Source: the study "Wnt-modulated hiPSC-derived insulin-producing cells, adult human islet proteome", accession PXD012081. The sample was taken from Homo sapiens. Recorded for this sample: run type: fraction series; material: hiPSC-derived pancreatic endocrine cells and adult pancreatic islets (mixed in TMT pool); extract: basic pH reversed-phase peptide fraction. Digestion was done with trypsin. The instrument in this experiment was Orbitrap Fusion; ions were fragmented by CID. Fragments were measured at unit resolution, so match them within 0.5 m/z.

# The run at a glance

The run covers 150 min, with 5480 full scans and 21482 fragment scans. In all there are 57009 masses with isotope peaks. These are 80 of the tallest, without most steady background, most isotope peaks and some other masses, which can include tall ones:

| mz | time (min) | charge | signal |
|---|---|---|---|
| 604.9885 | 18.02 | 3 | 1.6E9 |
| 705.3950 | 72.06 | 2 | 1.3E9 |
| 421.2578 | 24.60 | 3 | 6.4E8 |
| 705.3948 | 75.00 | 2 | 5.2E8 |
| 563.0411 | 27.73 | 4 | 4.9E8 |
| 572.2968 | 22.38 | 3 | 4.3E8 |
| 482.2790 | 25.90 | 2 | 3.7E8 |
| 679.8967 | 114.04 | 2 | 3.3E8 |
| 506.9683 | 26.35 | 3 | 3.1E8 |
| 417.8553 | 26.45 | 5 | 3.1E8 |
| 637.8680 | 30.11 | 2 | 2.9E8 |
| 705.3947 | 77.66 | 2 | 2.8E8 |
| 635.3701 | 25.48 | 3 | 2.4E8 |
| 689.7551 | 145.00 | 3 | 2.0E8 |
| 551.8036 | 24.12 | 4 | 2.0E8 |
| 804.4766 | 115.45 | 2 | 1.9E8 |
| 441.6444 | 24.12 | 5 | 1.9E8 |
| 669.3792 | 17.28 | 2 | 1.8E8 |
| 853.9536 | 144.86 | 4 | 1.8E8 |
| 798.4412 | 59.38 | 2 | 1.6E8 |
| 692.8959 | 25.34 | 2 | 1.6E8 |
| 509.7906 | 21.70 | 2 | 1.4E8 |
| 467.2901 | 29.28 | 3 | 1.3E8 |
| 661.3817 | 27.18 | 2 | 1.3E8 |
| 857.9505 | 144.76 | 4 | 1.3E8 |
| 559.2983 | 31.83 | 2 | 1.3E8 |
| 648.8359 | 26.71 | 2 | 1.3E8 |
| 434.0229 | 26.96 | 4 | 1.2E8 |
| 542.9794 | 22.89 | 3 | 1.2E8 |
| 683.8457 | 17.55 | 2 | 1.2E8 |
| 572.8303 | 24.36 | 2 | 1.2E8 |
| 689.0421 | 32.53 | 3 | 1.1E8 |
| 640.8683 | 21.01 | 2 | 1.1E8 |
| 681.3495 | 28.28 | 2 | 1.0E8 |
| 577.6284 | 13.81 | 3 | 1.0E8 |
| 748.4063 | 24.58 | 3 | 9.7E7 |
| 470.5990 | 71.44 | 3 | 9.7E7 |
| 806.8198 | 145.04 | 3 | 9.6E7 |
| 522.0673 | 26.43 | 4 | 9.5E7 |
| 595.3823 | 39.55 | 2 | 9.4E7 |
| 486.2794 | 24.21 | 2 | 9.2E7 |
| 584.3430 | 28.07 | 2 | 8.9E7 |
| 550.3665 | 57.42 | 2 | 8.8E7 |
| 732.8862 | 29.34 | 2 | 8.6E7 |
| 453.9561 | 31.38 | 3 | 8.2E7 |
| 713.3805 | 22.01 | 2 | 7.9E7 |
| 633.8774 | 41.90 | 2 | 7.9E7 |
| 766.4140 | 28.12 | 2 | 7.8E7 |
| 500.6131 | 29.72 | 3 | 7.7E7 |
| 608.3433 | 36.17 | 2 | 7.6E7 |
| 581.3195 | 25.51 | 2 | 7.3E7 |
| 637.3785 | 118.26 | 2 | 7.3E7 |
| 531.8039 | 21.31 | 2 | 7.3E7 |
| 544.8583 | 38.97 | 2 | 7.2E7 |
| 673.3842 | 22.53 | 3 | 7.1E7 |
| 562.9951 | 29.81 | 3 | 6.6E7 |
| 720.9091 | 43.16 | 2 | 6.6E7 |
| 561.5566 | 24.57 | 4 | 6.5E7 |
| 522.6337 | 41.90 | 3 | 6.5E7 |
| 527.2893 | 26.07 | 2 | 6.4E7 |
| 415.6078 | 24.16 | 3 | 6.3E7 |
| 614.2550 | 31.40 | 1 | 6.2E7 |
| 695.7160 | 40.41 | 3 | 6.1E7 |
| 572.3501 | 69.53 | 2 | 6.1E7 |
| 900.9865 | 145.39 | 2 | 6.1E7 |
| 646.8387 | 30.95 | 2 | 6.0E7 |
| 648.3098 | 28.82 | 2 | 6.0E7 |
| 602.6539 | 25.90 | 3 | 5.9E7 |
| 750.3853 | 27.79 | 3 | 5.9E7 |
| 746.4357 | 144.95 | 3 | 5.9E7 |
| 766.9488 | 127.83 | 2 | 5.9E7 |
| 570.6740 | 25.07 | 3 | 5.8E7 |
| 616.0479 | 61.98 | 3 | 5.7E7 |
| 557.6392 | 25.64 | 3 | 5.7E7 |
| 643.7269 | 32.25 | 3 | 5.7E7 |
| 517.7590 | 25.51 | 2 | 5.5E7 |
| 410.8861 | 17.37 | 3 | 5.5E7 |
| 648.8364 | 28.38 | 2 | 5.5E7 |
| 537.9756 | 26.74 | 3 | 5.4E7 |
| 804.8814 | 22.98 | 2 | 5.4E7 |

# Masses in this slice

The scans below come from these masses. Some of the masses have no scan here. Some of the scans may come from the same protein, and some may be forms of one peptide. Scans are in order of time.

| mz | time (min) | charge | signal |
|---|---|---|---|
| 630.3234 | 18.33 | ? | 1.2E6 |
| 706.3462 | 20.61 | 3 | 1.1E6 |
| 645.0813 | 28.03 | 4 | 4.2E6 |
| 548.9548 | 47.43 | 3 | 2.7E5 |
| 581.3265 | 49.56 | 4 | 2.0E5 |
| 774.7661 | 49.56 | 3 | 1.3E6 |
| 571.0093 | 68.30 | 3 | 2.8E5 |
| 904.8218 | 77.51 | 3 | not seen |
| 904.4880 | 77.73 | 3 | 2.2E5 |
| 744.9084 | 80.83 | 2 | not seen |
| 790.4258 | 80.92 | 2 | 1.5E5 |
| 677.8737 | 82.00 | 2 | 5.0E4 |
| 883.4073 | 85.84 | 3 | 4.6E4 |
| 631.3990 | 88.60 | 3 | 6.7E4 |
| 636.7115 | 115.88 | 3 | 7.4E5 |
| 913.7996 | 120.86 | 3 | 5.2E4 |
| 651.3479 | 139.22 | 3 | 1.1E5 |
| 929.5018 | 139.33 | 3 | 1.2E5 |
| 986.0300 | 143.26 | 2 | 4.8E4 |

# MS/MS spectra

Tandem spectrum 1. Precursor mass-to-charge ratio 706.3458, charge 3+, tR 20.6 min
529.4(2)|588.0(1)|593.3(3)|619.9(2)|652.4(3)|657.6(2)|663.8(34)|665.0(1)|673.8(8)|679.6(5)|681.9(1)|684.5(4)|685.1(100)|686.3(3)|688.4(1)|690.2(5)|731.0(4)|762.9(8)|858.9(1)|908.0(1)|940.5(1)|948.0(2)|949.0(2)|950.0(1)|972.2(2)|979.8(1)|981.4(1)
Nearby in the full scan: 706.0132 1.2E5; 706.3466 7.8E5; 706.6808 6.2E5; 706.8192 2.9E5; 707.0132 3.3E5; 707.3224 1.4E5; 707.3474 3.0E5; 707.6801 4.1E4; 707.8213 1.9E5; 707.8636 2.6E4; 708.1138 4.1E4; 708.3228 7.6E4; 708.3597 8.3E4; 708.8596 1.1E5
Marked peaks:
| m/z | ion |
|---|---|
| 762.9 | y11^2 |
| 593.3 | b3 +[TMT6plex]-TM[Oxidation]D |
| 972.2 | b13^2 |
Best match: [TMT6plex]-TM[Oxidation]DAGC[Carbamidomethyl]K[TMT6plex]PYM[Oxidation]APER (prob. 90%)

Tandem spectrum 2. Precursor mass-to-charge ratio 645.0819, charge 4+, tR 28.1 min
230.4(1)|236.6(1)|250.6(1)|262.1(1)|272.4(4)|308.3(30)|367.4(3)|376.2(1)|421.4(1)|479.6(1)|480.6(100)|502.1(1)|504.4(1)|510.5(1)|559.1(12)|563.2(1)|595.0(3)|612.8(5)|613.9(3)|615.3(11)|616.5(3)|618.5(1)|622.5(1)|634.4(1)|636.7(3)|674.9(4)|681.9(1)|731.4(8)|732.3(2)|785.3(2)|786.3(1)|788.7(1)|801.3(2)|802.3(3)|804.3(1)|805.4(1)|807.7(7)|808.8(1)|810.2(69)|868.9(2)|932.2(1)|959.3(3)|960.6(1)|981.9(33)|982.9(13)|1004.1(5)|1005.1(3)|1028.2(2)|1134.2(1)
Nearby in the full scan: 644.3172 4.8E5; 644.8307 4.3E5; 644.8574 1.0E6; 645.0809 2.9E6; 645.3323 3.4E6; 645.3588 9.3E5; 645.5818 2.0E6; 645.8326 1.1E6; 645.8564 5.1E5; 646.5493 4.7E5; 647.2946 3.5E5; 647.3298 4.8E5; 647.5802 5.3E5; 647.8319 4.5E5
Marked peaks:
| m/z | ion |
|---|---|
| 367.4 | y2^2 +K[TMT6plex]K[TMT6plex] |
| 480.6 | y4^2 +PE |
| 595.0 | y7^2 +GGD |
| 674.9 | y8^2 +C[Carbamidomethyl] |
| 981.9 | y13^2 |
| 308.3 | b3^2 +[TMT6plex]-RND |
| 559.1 | b7^2 |
| 810.2 | b12^2 |
| 615.3 | b3 or b8^2 |
Best match: [TMT6plex]-RNDPEC[Carbamidomethyl]DLC[Carbamidomethyl]GGDPEK[TMT6plex]K[TMT6plex] (prob. 99%)

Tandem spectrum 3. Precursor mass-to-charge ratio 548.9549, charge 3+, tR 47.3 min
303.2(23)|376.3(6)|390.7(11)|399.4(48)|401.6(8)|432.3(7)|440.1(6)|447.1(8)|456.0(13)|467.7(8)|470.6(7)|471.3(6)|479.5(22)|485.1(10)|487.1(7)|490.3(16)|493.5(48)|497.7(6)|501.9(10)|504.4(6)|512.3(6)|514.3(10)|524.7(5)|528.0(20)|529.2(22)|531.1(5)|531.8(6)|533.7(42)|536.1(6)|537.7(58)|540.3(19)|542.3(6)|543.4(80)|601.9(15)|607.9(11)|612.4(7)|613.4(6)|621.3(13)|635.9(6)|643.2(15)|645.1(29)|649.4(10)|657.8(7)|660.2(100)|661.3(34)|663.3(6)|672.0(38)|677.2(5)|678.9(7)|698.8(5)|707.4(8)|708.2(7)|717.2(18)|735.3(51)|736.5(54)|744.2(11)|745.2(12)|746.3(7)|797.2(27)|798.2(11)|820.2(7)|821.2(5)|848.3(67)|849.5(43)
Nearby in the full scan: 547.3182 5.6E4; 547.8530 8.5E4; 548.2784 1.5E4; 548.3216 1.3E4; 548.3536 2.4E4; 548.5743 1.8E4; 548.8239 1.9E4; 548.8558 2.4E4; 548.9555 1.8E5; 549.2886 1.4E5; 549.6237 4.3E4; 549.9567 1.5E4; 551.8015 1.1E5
Marked peaks:
| m/z | ion |
|---|---|
| 303.2 | y3 +AGR |
| 660.2 | y6 +NNE |
| 797.2 | y7 +H |
| 399.4 | y7^2 |
| 456.0 | y8^2 +L |
| 490.3 | b2 +[TMT6plex]-FL |
| 621.3 | b3 +M |
| 735.3 | b4 +N |
| 848.3 | b5 +L |
| 493.5 | b6^2 +H |
| 672.0 | b9^2 +NNE |
| 529.2 | y5-NH3 |
| 661.3 | y6 13C |
| 798.2 | y7 13C |
Best match: [TMT6plex]-FLMNLHNNEAGR (prob. 99%)

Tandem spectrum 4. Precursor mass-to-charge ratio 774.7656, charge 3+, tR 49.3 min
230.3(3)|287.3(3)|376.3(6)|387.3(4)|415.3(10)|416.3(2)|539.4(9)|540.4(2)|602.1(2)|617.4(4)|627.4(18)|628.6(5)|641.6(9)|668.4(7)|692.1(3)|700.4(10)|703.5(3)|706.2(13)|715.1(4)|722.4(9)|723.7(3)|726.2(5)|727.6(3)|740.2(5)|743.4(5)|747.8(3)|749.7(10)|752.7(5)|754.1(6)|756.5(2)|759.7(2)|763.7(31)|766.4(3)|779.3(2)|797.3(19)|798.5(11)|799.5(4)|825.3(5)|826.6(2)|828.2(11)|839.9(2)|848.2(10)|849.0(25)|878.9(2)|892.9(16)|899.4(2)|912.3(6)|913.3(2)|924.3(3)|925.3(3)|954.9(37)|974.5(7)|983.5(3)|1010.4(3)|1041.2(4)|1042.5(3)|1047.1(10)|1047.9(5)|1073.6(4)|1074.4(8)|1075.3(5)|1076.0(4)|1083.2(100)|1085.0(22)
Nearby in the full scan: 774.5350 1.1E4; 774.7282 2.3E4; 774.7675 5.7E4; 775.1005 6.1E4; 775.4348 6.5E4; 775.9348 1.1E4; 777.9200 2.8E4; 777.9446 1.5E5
Marked peaks:
| m/z | ion |
|---|---|
| 376.3 | y1 +K[TMT6plex] |
| 539.4 | y2 +Y |
| 668.4 | y3 +E |
| 797.3 | y4 +E |
| 749.7 | y8^2 |
| 849.0 | y10^2 +VV |
| 954.9 | y12^2 +PD |
| 287.3 | b1 +[TMT6plex]-G |
| 415.3 | b2 +Q |
| 627.4 | b4 +PD |
| 641.6 | b8^2 |
| 706.2 | b9^2 +E |
| 763.7 | b10^2 +D |
| 828.2 | b11^2 +E |
| 892.9 | b12^2 +E |
| 387.3 | a2 |
| 416.3 | b2 13C |
| 540.4 | y2 13C |
| 628.6 | b4 13C |
| 798.5 | y4 13C |
Best match: [TMT6plex]-GQPDVVVK[TMT6plex]EDEEYK[TMT6plex] (prob. 99%)

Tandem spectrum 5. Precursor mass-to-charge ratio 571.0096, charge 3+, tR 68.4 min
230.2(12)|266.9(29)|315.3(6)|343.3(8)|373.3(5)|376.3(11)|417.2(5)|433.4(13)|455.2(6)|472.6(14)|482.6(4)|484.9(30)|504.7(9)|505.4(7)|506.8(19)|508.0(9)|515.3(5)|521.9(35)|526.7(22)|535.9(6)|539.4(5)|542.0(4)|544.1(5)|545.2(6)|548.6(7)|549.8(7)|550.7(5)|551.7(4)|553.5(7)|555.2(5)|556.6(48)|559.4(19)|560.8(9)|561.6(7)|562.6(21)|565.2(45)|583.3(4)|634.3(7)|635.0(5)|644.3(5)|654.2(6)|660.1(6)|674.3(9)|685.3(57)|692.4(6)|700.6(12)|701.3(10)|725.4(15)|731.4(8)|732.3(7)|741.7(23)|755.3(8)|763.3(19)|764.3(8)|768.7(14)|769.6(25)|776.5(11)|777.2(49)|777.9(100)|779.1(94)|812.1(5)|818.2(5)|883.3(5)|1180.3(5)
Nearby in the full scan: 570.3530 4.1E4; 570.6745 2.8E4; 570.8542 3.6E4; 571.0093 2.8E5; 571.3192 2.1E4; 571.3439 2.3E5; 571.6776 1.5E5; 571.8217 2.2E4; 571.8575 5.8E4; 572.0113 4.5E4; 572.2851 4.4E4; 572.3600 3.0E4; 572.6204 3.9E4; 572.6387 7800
Marked peaks:
| m/z | ion |
|---|---|
| 266.9 | y2^2 +K[TMT6plex]R |
| 560.8 | y8^2 |
| 685.3 | y10^2 +TF |
| 343.3 | b1 +[TMT6plex]-I |
| 692.4 | b4 +TFT |
| 763.3 | b5 +A |
| 515.3 | y2-NH3 |
| 644.3 | y3-NH3 |
| 731.4 | y4-NH3 |
| 674.3 | b4-H2O |
| 373.3 | b5-H2O^2 |
| 315.3 | a1 |
| 565.2 | precursor-H2O^3 |
| 764.3 | b5 13C |
Best match: [TMT6plex]-ITFTALSSEK[TMT6plex]R (prob. 99%)

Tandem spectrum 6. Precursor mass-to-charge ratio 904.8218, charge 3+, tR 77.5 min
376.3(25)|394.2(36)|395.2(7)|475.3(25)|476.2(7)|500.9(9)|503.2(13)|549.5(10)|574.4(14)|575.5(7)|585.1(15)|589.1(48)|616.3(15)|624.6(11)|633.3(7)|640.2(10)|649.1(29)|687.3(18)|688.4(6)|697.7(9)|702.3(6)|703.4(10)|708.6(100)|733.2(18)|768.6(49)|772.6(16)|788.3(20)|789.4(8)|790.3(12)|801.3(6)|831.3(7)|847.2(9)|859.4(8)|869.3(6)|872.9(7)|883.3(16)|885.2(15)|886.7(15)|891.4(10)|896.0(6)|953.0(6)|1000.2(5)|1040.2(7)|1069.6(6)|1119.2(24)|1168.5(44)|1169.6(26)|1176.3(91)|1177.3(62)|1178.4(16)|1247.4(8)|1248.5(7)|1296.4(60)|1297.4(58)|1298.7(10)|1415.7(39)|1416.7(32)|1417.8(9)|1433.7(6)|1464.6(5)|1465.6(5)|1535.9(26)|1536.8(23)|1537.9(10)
Marked peaks:
| m/z | ion |
|---|---|
| 376.3 | y1 +K[TMT6plex] |
| 475.3 | y2 +V |
| 574.4 | y3 +V |
| 703.4 | y4 +E |
| 790.3 | y5 +S |
| 891.4 | y6 +T |
| 589.1 | y9^2 +PST |
| 624.6 | y10^2 +A |
| 1415.7 | y12 +PA |
| 708.6 | y12^2 |
| 772.6 | y13^2 +Q |
| 503.2 | b3 +[TMT6plex]-GSE |
| 616.3 | b4 +L |
| 687.3 | b5 +A |
| 788.3 | b6 +T |
| 500.9 | b8^2 +DP |
| 649.1 | b11^2 +PAQ |
| 697.7 | b12^2 +P |
| 1464.6 | b13 +A |
| 733.2 | b13^2 |
| 1535.9 | b14 +A |
| 768.6 | b14^2 |
| 1119.2 | b21^2 |
| 896.0 | y16-H2O^2 |
| 1168.5 | b10 or b22^2 |
| 476.2 | y2 13C |
| 575.5 | y3 13C |
| 789.4 | b6 13C |
| 1416.7 | y12 13C |
| 1465.6 | b13 13C |
| 1536.8 | b14 13C |
Best match: [TMT6plex]-GSELATDPPAQPAAPSTTSEVVK[TMT6plex] picked at isotope +1 (prob. 99%)

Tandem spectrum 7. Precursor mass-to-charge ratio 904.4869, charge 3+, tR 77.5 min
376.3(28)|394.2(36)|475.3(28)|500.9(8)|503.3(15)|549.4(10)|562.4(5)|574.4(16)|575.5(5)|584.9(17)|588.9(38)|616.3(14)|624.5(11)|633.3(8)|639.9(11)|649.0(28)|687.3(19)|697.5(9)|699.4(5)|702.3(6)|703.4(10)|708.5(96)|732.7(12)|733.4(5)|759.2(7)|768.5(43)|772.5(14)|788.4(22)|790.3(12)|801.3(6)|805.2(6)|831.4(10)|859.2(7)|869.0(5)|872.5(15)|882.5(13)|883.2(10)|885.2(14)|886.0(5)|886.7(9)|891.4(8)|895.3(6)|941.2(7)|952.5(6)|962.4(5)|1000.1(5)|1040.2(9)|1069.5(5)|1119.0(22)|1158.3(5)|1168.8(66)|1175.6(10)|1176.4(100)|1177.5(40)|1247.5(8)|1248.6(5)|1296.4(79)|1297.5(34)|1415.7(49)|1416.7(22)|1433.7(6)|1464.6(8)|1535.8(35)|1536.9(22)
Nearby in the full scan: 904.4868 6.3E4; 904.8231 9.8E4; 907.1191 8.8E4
Marked peaks:
| m/z | ion |
|---|---|
| 376.3 | y1 +K[TMT6plex] |
| 475.3 | y2 +V |
| 574.4 | y3 +V |
| 703.4 | y4 +E |
| 790.3 | y5 +S |
| 891.4 | y6 +T |
| 1176.4 | y9 +PST |
| 588.9 | y9^2 |
| 1247.5 | y10 +A |
| 624.5 | y10^2 |
| 1415.7 | y12 +PA |
| 708.5 | y12^2 |
| 962.4 | y17^2 |
| 503.3 | b3 +[TMT6plex]-GSE |
| 616.3 | b4 +L |
| 687.3 | b5 +A |
| 788.4 | b6 +T |
| 500.9 | b8^2 +DP |
| 549.4 | b9^2 +P |
| 584.9 | b10^2 +A |
| 1296.4 | b11 +Q |
| 649.0 | b11^2 |
| 697.5 | b12^2 +P |
| 1464.6 | b13 +A |
| 732.7 | b13^2 |
| 1535.8 | b14 +A |
| 768.5 | b14^2 |
| 1119.0 | b21^2 |
| 699.4 | y12-H2O^2 |
| 639.9 | b11-H2O^2 |
| 952.5 | b18-H2O^2 |
| 772.5 | y13^2 or y5-H2O |
| 1168.8 | b22^2 or b10 |
| 575.5 | y3 13C |
| 1177.5 | y9 13C |
| 1248.6 | y10 13C |
| 1297.5 | b11 13C |
| 1416.7 | y12 13C |
| 1536.9 | b14 13C |
Best match: [TMT6plex]-GSELATDPPAQPAAPSTTSEVVK[TMT6plex] (prob. 99%)

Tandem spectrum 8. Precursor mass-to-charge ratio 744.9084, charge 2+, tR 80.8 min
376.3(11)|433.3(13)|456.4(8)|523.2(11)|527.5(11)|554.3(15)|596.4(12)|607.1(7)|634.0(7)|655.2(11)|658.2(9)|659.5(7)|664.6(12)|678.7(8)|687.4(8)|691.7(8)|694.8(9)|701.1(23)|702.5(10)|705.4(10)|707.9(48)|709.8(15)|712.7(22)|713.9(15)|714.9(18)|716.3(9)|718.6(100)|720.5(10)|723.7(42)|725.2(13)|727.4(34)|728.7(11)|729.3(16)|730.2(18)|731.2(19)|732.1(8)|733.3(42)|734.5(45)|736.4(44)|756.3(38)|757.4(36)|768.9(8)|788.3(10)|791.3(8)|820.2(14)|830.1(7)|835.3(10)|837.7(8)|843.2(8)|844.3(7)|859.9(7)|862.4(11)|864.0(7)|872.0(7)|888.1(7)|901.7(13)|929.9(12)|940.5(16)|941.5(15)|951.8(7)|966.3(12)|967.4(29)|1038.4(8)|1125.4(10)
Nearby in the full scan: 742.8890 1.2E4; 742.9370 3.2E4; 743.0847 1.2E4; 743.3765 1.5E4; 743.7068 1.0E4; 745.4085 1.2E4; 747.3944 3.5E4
Marked peaks:
| m/z | ion |
|---|---|
| 523.2 | y6 |
| 733.3 | y8 +PI |
| 456.4 | b2 +[TMT6plex]-LI |
| 527.5 | b3 +A |
| 756.3 | b5 +TQ |
| 843.2 | y9-H2O |
Best match: [TMT6plex]-LIATQPISASDSG (prob. 90%)

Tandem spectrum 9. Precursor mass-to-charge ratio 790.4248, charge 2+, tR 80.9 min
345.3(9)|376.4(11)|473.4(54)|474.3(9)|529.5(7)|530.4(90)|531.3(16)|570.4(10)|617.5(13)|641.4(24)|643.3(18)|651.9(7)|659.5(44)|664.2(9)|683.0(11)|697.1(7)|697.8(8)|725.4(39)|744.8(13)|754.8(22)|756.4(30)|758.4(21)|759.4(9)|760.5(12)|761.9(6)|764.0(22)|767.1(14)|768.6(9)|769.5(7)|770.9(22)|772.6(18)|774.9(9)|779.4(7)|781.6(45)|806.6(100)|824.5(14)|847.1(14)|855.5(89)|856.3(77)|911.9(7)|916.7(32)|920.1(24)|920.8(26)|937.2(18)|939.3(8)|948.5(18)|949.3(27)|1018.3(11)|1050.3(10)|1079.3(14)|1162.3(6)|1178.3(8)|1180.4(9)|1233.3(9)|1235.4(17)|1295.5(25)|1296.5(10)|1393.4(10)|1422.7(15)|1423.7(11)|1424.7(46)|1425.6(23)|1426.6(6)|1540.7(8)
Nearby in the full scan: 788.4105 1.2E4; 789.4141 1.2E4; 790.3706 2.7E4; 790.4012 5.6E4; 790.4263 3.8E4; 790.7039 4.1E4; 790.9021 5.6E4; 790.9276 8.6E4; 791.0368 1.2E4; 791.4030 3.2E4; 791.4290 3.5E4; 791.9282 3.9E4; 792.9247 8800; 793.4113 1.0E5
Marked peaks:
| m/z | ion |
|---|---|
| 725.4 | y5 |
| 824.5 | y6 +V |
| 937.2 | y7 +L |
| 345.3 | b1 +[TMT6plex]-D |
| 530.4 | b3 +GQ |
| 643.3 | b4 +I |
| 756.4 | b5 +L |
| 855.5 | b6 +V |
| 781.6 | precursor-H2O^2 |
| 531.3 | b3 13C |
Best match: [TMT6plex]-DGQILVYC[Carbamidomethyl]LNR (prob. 99%)

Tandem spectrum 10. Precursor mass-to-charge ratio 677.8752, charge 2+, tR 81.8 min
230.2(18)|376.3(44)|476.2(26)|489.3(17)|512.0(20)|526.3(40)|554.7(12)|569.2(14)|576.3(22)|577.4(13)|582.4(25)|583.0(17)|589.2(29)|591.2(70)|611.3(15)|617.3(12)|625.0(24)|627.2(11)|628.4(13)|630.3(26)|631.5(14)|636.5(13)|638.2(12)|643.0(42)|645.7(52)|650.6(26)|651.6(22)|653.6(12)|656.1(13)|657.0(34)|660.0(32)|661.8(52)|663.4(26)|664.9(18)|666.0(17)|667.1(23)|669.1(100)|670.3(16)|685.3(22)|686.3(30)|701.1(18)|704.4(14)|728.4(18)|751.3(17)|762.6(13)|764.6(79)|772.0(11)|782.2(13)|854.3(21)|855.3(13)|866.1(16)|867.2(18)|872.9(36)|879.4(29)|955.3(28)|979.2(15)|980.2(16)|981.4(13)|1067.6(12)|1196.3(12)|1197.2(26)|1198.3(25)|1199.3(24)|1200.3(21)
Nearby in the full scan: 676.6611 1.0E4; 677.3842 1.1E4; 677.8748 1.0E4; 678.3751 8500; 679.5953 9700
Marked peaks:
| m/z | ion |
|---|---|
| 376.3 | y1 +K[TMT6plex] |
| 489.3 | y2 +L |
| 617.3 | y3 +Q |
| 764.6 | y4 +F |
| 879.4 | y5 +D |
| 476.2 | b2 +[TMT6plex]-MD |
| 591.2 | b3 +D |
| 669.1 | precursor-H2O^2 |
Best match: [TMT6plex]-MDDFQLK[TMT6plex] (prob. 99%)

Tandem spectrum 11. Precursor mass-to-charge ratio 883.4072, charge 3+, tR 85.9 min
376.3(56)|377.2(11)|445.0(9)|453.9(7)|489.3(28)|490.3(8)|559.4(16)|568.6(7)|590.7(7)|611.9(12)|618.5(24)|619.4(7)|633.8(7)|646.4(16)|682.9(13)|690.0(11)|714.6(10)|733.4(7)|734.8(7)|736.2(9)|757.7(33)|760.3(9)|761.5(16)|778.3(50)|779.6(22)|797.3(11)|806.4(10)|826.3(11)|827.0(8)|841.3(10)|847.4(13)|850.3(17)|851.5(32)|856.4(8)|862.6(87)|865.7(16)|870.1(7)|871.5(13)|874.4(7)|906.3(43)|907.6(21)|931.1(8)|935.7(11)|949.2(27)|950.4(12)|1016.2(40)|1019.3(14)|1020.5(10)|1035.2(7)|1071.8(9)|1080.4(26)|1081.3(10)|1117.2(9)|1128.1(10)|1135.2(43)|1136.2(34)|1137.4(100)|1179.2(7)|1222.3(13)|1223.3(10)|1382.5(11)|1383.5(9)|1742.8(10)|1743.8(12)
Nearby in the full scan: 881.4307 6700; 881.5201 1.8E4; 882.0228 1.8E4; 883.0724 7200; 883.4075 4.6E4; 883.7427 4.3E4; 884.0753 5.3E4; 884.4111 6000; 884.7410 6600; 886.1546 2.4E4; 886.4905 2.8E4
Marked peaks:
| m/z | ion |
|---|---|
| 376.3 | y1 +K[TMT6plex] |
| 489.3 | y2 +L |
| 618.5 | y3 +E |
| 778.3 | y4 +C[Carbamidomethyl] |
| 906.3 | y5 +Q |
| 453.9 | y5^2 |
| 1019.3 | y6 +I |
| 590.7 | y7^2 +C[Carbamidomethyl] |
| 633.8 | y8^2 +S |
| 757.7 | y10^2 +SC[Carbamidomethyl] |
| 850.3 | y11^2 +W |
| 646.4 | b4 |
| 733.4 | b5 +S |
| 1135.2 | b8 +ESW |
| 1222.3 | b9 +S |
| 611.9 | b9^2 |
| 1382.5 | b10 +C[Carbamidomethyl] |
| 1742.8 | b13 +SC[Carbamidomethyl]I |
| 935.7 | b14^2 +Q |
| 1016.2 | b15^2 +C[Carbamidomethyl] |
| 1080.4 | b16^2 +E |
| 1137.4 | b17^2 +L |
| 760.3 | y4-H2O |
| 841.3 | y11-H2O^2 |
| 682.9 | b10-H2O^2 |
| 806.4 | b12-H2O^2 |
| 1128.1 | b17-H2O^2 |
| 862.6 | b13-H2O^2 or b6 |
| 377.2 | y1 13C |
| 490.3 | y2 13C |
| 619.4 | y3 13C |
| 1020.5 | y6 13C |
| 1136.2 | b8 13C |
| 1223.3 | b9 13C |
| 1383.5 | b10 13C |
| 1743.8 | b13 13C |
Best match: [TMT6plex]-ESAESESWSC[Carbamidomethyl]SC[Carbamidomethyl]IQC[Carbamidomethyl]ELK[TMT6plex] (prob. 99%)

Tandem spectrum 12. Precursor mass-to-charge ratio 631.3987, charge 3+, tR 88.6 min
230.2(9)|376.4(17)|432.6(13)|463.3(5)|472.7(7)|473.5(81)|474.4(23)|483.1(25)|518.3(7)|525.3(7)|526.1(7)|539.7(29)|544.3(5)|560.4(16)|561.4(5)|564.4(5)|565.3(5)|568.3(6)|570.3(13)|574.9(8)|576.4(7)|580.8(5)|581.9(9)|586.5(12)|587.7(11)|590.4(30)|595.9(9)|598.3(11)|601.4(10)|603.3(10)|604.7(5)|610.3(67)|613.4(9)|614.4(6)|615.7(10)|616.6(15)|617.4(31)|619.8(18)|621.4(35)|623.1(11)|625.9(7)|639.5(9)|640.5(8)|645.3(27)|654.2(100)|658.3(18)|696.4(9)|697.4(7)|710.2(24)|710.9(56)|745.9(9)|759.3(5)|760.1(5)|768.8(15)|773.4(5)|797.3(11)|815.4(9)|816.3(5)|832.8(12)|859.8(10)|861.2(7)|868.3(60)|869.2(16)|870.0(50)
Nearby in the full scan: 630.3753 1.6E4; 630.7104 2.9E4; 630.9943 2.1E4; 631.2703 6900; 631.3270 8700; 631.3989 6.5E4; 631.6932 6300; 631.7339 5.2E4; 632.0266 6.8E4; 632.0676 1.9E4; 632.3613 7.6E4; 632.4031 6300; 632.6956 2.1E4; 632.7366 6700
Marked peaks:
| m/z | ion |
|---|---|
| 376.4 | y1 +K[TMT6plex] |
| 473.5 | y2 +P |
| 586.5 | y3 +I |
| 432.6 | b3^2 +[TMT6plex]-FK[TMT6plex]E |
| 483.1 | b4^2 +T |
| 539.7 | b5^2 +I |
| 654.2 | b7^2 +TQ |
| 710.9 | b8^2 +I |
| 474.4 | y2 13C |
Best match: [TMT6plex]-FK[TMT6plex]ETITQIPK[TMT6plex] (prob. 99%)

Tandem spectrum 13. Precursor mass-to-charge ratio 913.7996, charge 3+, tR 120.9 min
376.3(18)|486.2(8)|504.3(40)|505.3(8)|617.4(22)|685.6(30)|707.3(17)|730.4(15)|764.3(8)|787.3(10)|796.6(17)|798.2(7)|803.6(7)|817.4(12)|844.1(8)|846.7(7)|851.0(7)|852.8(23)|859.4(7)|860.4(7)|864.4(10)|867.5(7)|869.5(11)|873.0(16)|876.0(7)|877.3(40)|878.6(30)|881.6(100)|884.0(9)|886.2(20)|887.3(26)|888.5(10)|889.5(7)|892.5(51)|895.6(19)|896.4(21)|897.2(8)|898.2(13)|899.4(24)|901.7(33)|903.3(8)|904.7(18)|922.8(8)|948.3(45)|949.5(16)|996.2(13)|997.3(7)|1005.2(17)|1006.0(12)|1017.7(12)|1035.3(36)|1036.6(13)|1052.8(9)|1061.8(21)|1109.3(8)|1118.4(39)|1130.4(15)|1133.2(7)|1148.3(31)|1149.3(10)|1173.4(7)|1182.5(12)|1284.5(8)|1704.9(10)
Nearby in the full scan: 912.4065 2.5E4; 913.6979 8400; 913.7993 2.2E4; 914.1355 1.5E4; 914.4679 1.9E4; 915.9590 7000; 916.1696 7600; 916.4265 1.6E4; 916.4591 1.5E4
Marked peaks:
| m/z | ion |
|---|---|
| 376.3 | y1 +K[TMT6plex] |
| 504.3 | y2 +Q |
| 617.4 | y3 +I |
| 730.4 | y4 +L |
| 796.6 | y14^2 |
| 707.3 | b4 |
| 764.3 | b5 +G |
| 1148.3 | b9 |
| 817.4 | b15^2 |
| 1005.2 | b19^2 |
| 1061.8 | b20^2 +L |
| 1118.4 | b21^2 +I |
| 486.2 | y2-H2O |
| 787.3 | y14-H2O^2 |
| 1130.4 | b9-H2O |
| 996.2 | b19-H2O^2 |
| 1052.8 | b20-H2O^2 |
| 1109.3 | b21-H2O^2 |
| 1173.4 | b22-H2O^2 |
| 852.8 | y15^2 or b16^2 |
| 877.3 | y5 or b6 |
| 887.3 | b17-H2O^2 or y16-H2O^2 |
| 896.4 | y16^2 or b17^2 |
| 948.3 | y6 or b7 |
| 1035.3 | y7 or b8 |
| 1182.5 | b22^2 or y22-H2O^2 |
| 1704.9 | y15 or b16 |
| 505.3 | y2 13C |
| 1149.3 | b9 13C |
Best match: [TMT6plex]-QGEYGLASIC[Carbamidomethyl]N[Ammonia-loss]GGGGASAM[Oxidation]LIQK[TMT6plex] (prob. 60%); alternatively another sequence or form (prob. 40%)

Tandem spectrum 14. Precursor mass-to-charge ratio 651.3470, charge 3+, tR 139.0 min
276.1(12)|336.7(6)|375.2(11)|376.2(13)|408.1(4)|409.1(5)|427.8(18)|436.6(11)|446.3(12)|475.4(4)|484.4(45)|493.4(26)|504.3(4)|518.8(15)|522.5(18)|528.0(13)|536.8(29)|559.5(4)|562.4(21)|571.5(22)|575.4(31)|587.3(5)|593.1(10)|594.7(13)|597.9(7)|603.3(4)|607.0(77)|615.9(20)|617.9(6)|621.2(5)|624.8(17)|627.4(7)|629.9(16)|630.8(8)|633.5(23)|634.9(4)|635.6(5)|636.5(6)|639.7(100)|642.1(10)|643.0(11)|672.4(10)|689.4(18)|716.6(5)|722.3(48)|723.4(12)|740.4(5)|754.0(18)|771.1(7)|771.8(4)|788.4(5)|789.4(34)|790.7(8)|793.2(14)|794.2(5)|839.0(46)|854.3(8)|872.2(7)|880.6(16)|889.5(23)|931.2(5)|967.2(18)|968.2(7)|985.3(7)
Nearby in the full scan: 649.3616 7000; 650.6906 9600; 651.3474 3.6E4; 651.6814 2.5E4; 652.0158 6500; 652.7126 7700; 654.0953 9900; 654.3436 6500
Marked peaks:
| m/z | ion |
|---|---|
| 276.1 | y2 +TR |
| 375.2 | y3 +V |
| 446.3 | y4 +A |
| 575.4 | y5 +E |
| 722.3 | y6 +F |
| 793.2 | y7 +A |
| 967.2 | y9 +SS |
| 484.4 | y9^2 |
| 872.2 | b6 |
| 985.3 | b7 +L |
| 536.8 | b8^2 +S |
| 615.9 | b10^2 +SA |
| 689.4 | b11^2 +F |
| 789.4 | b13^2 +EA |
| 839.0 | b14^2 +V |
| 889.5 | b15^2 +T |
| 854.3 | b6-H2O |
| 528.0 | b8-H2O^2 |
| 607.0 | b10-H2O^2 |
| 880.6 | b15-H2O^2 or y8 |
| 723.4 | y6 13C |
| 794.2 | y7 13C |
| 968.2 | y9 13C |
Best match: [TMT6plex]-QADVQTLSSAFEAVTR (prob. 98%)

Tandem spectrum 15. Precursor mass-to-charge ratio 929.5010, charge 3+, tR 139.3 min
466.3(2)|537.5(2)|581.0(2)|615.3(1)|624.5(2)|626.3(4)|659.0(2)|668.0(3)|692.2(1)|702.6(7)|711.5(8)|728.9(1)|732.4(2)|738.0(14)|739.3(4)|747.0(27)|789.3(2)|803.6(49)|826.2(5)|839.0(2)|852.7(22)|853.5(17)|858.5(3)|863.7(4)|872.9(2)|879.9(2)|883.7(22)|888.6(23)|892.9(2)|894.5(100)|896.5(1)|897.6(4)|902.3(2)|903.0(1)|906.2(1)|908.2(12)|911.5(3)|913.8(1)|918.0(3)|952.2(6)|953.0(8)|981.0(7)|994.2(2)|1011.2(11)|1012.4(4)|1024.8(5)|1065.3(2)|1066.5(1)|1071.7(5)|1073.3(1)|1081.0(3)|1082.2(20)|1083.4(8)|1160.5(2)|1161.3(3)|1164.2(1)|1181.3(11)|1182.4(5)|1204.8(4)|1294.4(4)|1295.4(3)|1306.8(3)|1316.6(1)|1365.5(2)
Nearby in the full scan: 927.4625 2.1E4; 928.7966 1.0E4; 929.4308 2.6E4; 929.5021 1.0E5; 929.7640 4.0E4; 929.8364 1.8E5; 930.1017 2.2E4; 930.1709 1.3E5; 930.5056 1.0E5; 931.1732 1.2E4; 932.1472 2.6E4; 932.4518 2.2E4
Marked peaks:
| m/z | ion |
|---|---|
| 626.3 | y5 |
| 739.3 | y6 +L |
| 826.2 | y7 +S |
| 1011.2 | y9 +QG |
| 1082.2 | y10 +A |
| 1181.3 | y11 +V |
| 1294.4 | y12 +L |
| 1365.5 | y13 +A |
| 1160.5 | b6 |
| 668.0 | b8^2 +SS |
| 711.5 | b9^2 +S |
| 747.0 | b10^2 +A |
| 803.6 | b11^2 +L |
| 852.7 | b12^2 +V |
| 888.6 | b13^2 +A |
| 981.0 | b15^2 +QG |
| 1081.0 | b17^2 +SL |
| 1204.8 | b19^2 +C[Carbamidomethyl]S |
| 738.0 | b10-H2O^2 |
| 1012.4 | y9 13C |
| 1083.4 | y10 13C |
| 1182.4 | y11 13C |
| 1295.4 | y12 13C |
Best match: [TMT6plex]-K[TMT6plex]FEPLSSSSALVAQGSLC[Carbamidomethyl]SGFR (prob. 99%)

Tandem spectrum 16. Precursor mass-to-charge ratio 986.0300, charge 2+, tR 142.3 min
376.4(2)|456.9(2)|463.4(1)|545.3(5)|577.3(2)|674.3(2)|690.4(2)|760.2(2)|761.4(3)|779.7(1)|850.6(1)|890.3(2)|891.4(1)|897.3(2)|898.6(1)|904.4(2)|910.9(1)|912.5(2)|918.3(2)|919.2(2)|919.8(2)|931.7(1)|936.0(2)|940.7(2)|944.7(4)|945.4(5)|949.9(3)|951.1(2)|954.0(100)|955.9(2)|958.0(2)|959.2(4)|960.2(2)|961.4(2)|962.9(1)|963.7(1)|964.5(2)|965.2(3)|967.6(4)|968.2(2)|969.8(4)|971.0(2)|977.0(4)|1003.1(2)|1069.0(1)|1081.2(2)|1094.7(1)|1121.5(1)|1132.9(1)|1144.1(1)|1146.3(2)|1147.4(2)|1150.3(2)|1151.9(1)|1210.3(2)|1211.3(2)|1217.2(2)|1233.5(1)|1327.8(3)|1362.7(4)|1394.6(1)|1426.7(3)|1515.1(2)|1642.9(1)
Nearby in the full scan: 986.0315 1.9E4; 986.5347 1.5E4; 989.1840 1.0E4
Marked peaks:
| m/z | ion |
|---|---|
| 376.4 | y1 +K[TMT6plex] |
| 577.3 | y3 +NS |
| 761.4 | y5 +AL |
| 890.3 | y6 +E |
| 1426.7 | y10 |
| 545.3 | b3 +[TMT6plex]-VTD |
| 968.2 | b6 +EM[Oxidation]F |
| 1210.3 | b8 +LE |
| 977.0 | precursor-H2O^2 |
| 891.4 | y6 13C |
| 1211.3 | b8 13C |
Best match: [TMT6plex]-VTDEM[Oxidation]FLEALNSK[TMT6plex] (prob. 90%)

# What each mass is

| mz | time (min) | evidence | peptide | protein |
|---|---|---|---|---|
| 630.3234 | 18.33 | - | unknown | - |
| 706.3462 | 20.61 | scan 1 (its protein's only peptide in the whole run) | [TMT6plex]-TM[Oxidation]DAGC[Carbamidomethyl]K[TMT6plex]PYM[Oxidation]APER | MAP2K3 (rests on one peptide) |
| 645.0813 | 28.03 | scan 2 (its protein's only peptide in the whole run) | [TMT6plex]-RNDPEC[Carbamidomethyl]DLC[Carbamidomethyl]GGDPEK[TMT6plex]K[TMT6plex] | UHRF2 (rests on one peptide) |
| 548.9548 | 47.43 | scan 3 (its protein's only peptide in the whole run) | [TMT6plex]-FLMNLHNNEAGR | WNT1 (rests on one peptide) |
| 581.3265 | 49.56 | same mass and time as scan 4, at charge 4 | [TMT6plex]-GQPDVVVK[TMT6plex]EDEEYK[TMT6plex] | ACAT1 |
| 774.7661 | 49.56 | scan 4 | [TMT6plex]-GQPDVVVK[TMT6plex]EDEEYK[TMT6plex] | ACAT1 |
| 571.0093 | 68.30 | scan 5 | [TMT6plex]-ITFTALSSEK[TMT6plex]R | FOXK2 |
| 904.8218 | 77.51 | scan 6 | [TMT6plex]-GSELATDPPAQPAAPSTTSEVVK[TMT6plex] picked at isotope +1 | PITPNM1 |
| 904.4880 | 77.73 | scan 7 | [TMT6plex]-GSELATDPPAQPAAPSTTSEVVK[TMT6plex] | PITPNM1 |
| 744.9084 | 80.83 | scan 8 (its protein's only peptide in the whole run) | [TMT6plex]-LIATQPISASDSG | NFIL3 (rests on one peptide) |
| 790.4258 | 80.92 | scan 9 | [TMT6plex]-DGQILVYC[Carbamidomethyl]LNR | MDN1 |
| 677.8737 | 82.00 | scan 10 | [TMT6plex]-MDDFQLK[TMT6plex] | TUT4 |
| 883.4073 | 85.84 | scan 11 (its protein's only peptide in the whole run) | [TMT6plex]-ESAESESWSC[Carbamidomethyl]SC[Carbamidomethyl]IQC[Carbamidomethyl]ELK[TMT6plex] | GPRASP2 (rests on one peptide) |
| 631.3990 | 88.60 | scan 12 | [TMT6plex]-FK[TMT6plex]ETITQIPK[TMT6plex] | CWF19L2 |
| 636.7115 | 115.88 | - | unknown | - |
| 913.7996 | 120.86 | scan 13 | [TMT6plex]-QGEYGLASIC[Carbamidomethyl]N[Ammonia-loss]GGGGASAM[Oxidation]LIQK[TMT6plex] (uncertain) | ACAT1, if the peptide is right |
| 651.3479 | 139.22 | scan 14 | [TMT6plex]-QADVQTLSSAFEAVTR | PITPNM1 |
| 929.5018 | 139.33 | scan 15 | [TMT6plex]-K[TMT6plex]FEPLSSSSALVAQGSLC[Carbamidomethyl]SGFR | CWF19L2 |
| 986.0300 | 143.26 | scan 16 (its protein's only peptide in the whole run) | [TMT6plex]-VTDEM[Oxidation]FLEALNSK[TMT6plex] | MYO1D (rests on one peptide) |

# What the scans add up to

- Scans 6, 7 and 14: 2 peptides of Membrane-associated phosphatidylinositol transfer protein 1 (PITPNM1, O00562). These scans cover residues 450-465 and 805-827 of its 1244 residues.
- Scans 12 and 15: 2 peptides of CWF19-like protein 2 (CWF19L2, Q2TBE0). These scans cover residues 385-406 and 525-534 of its 894 residues.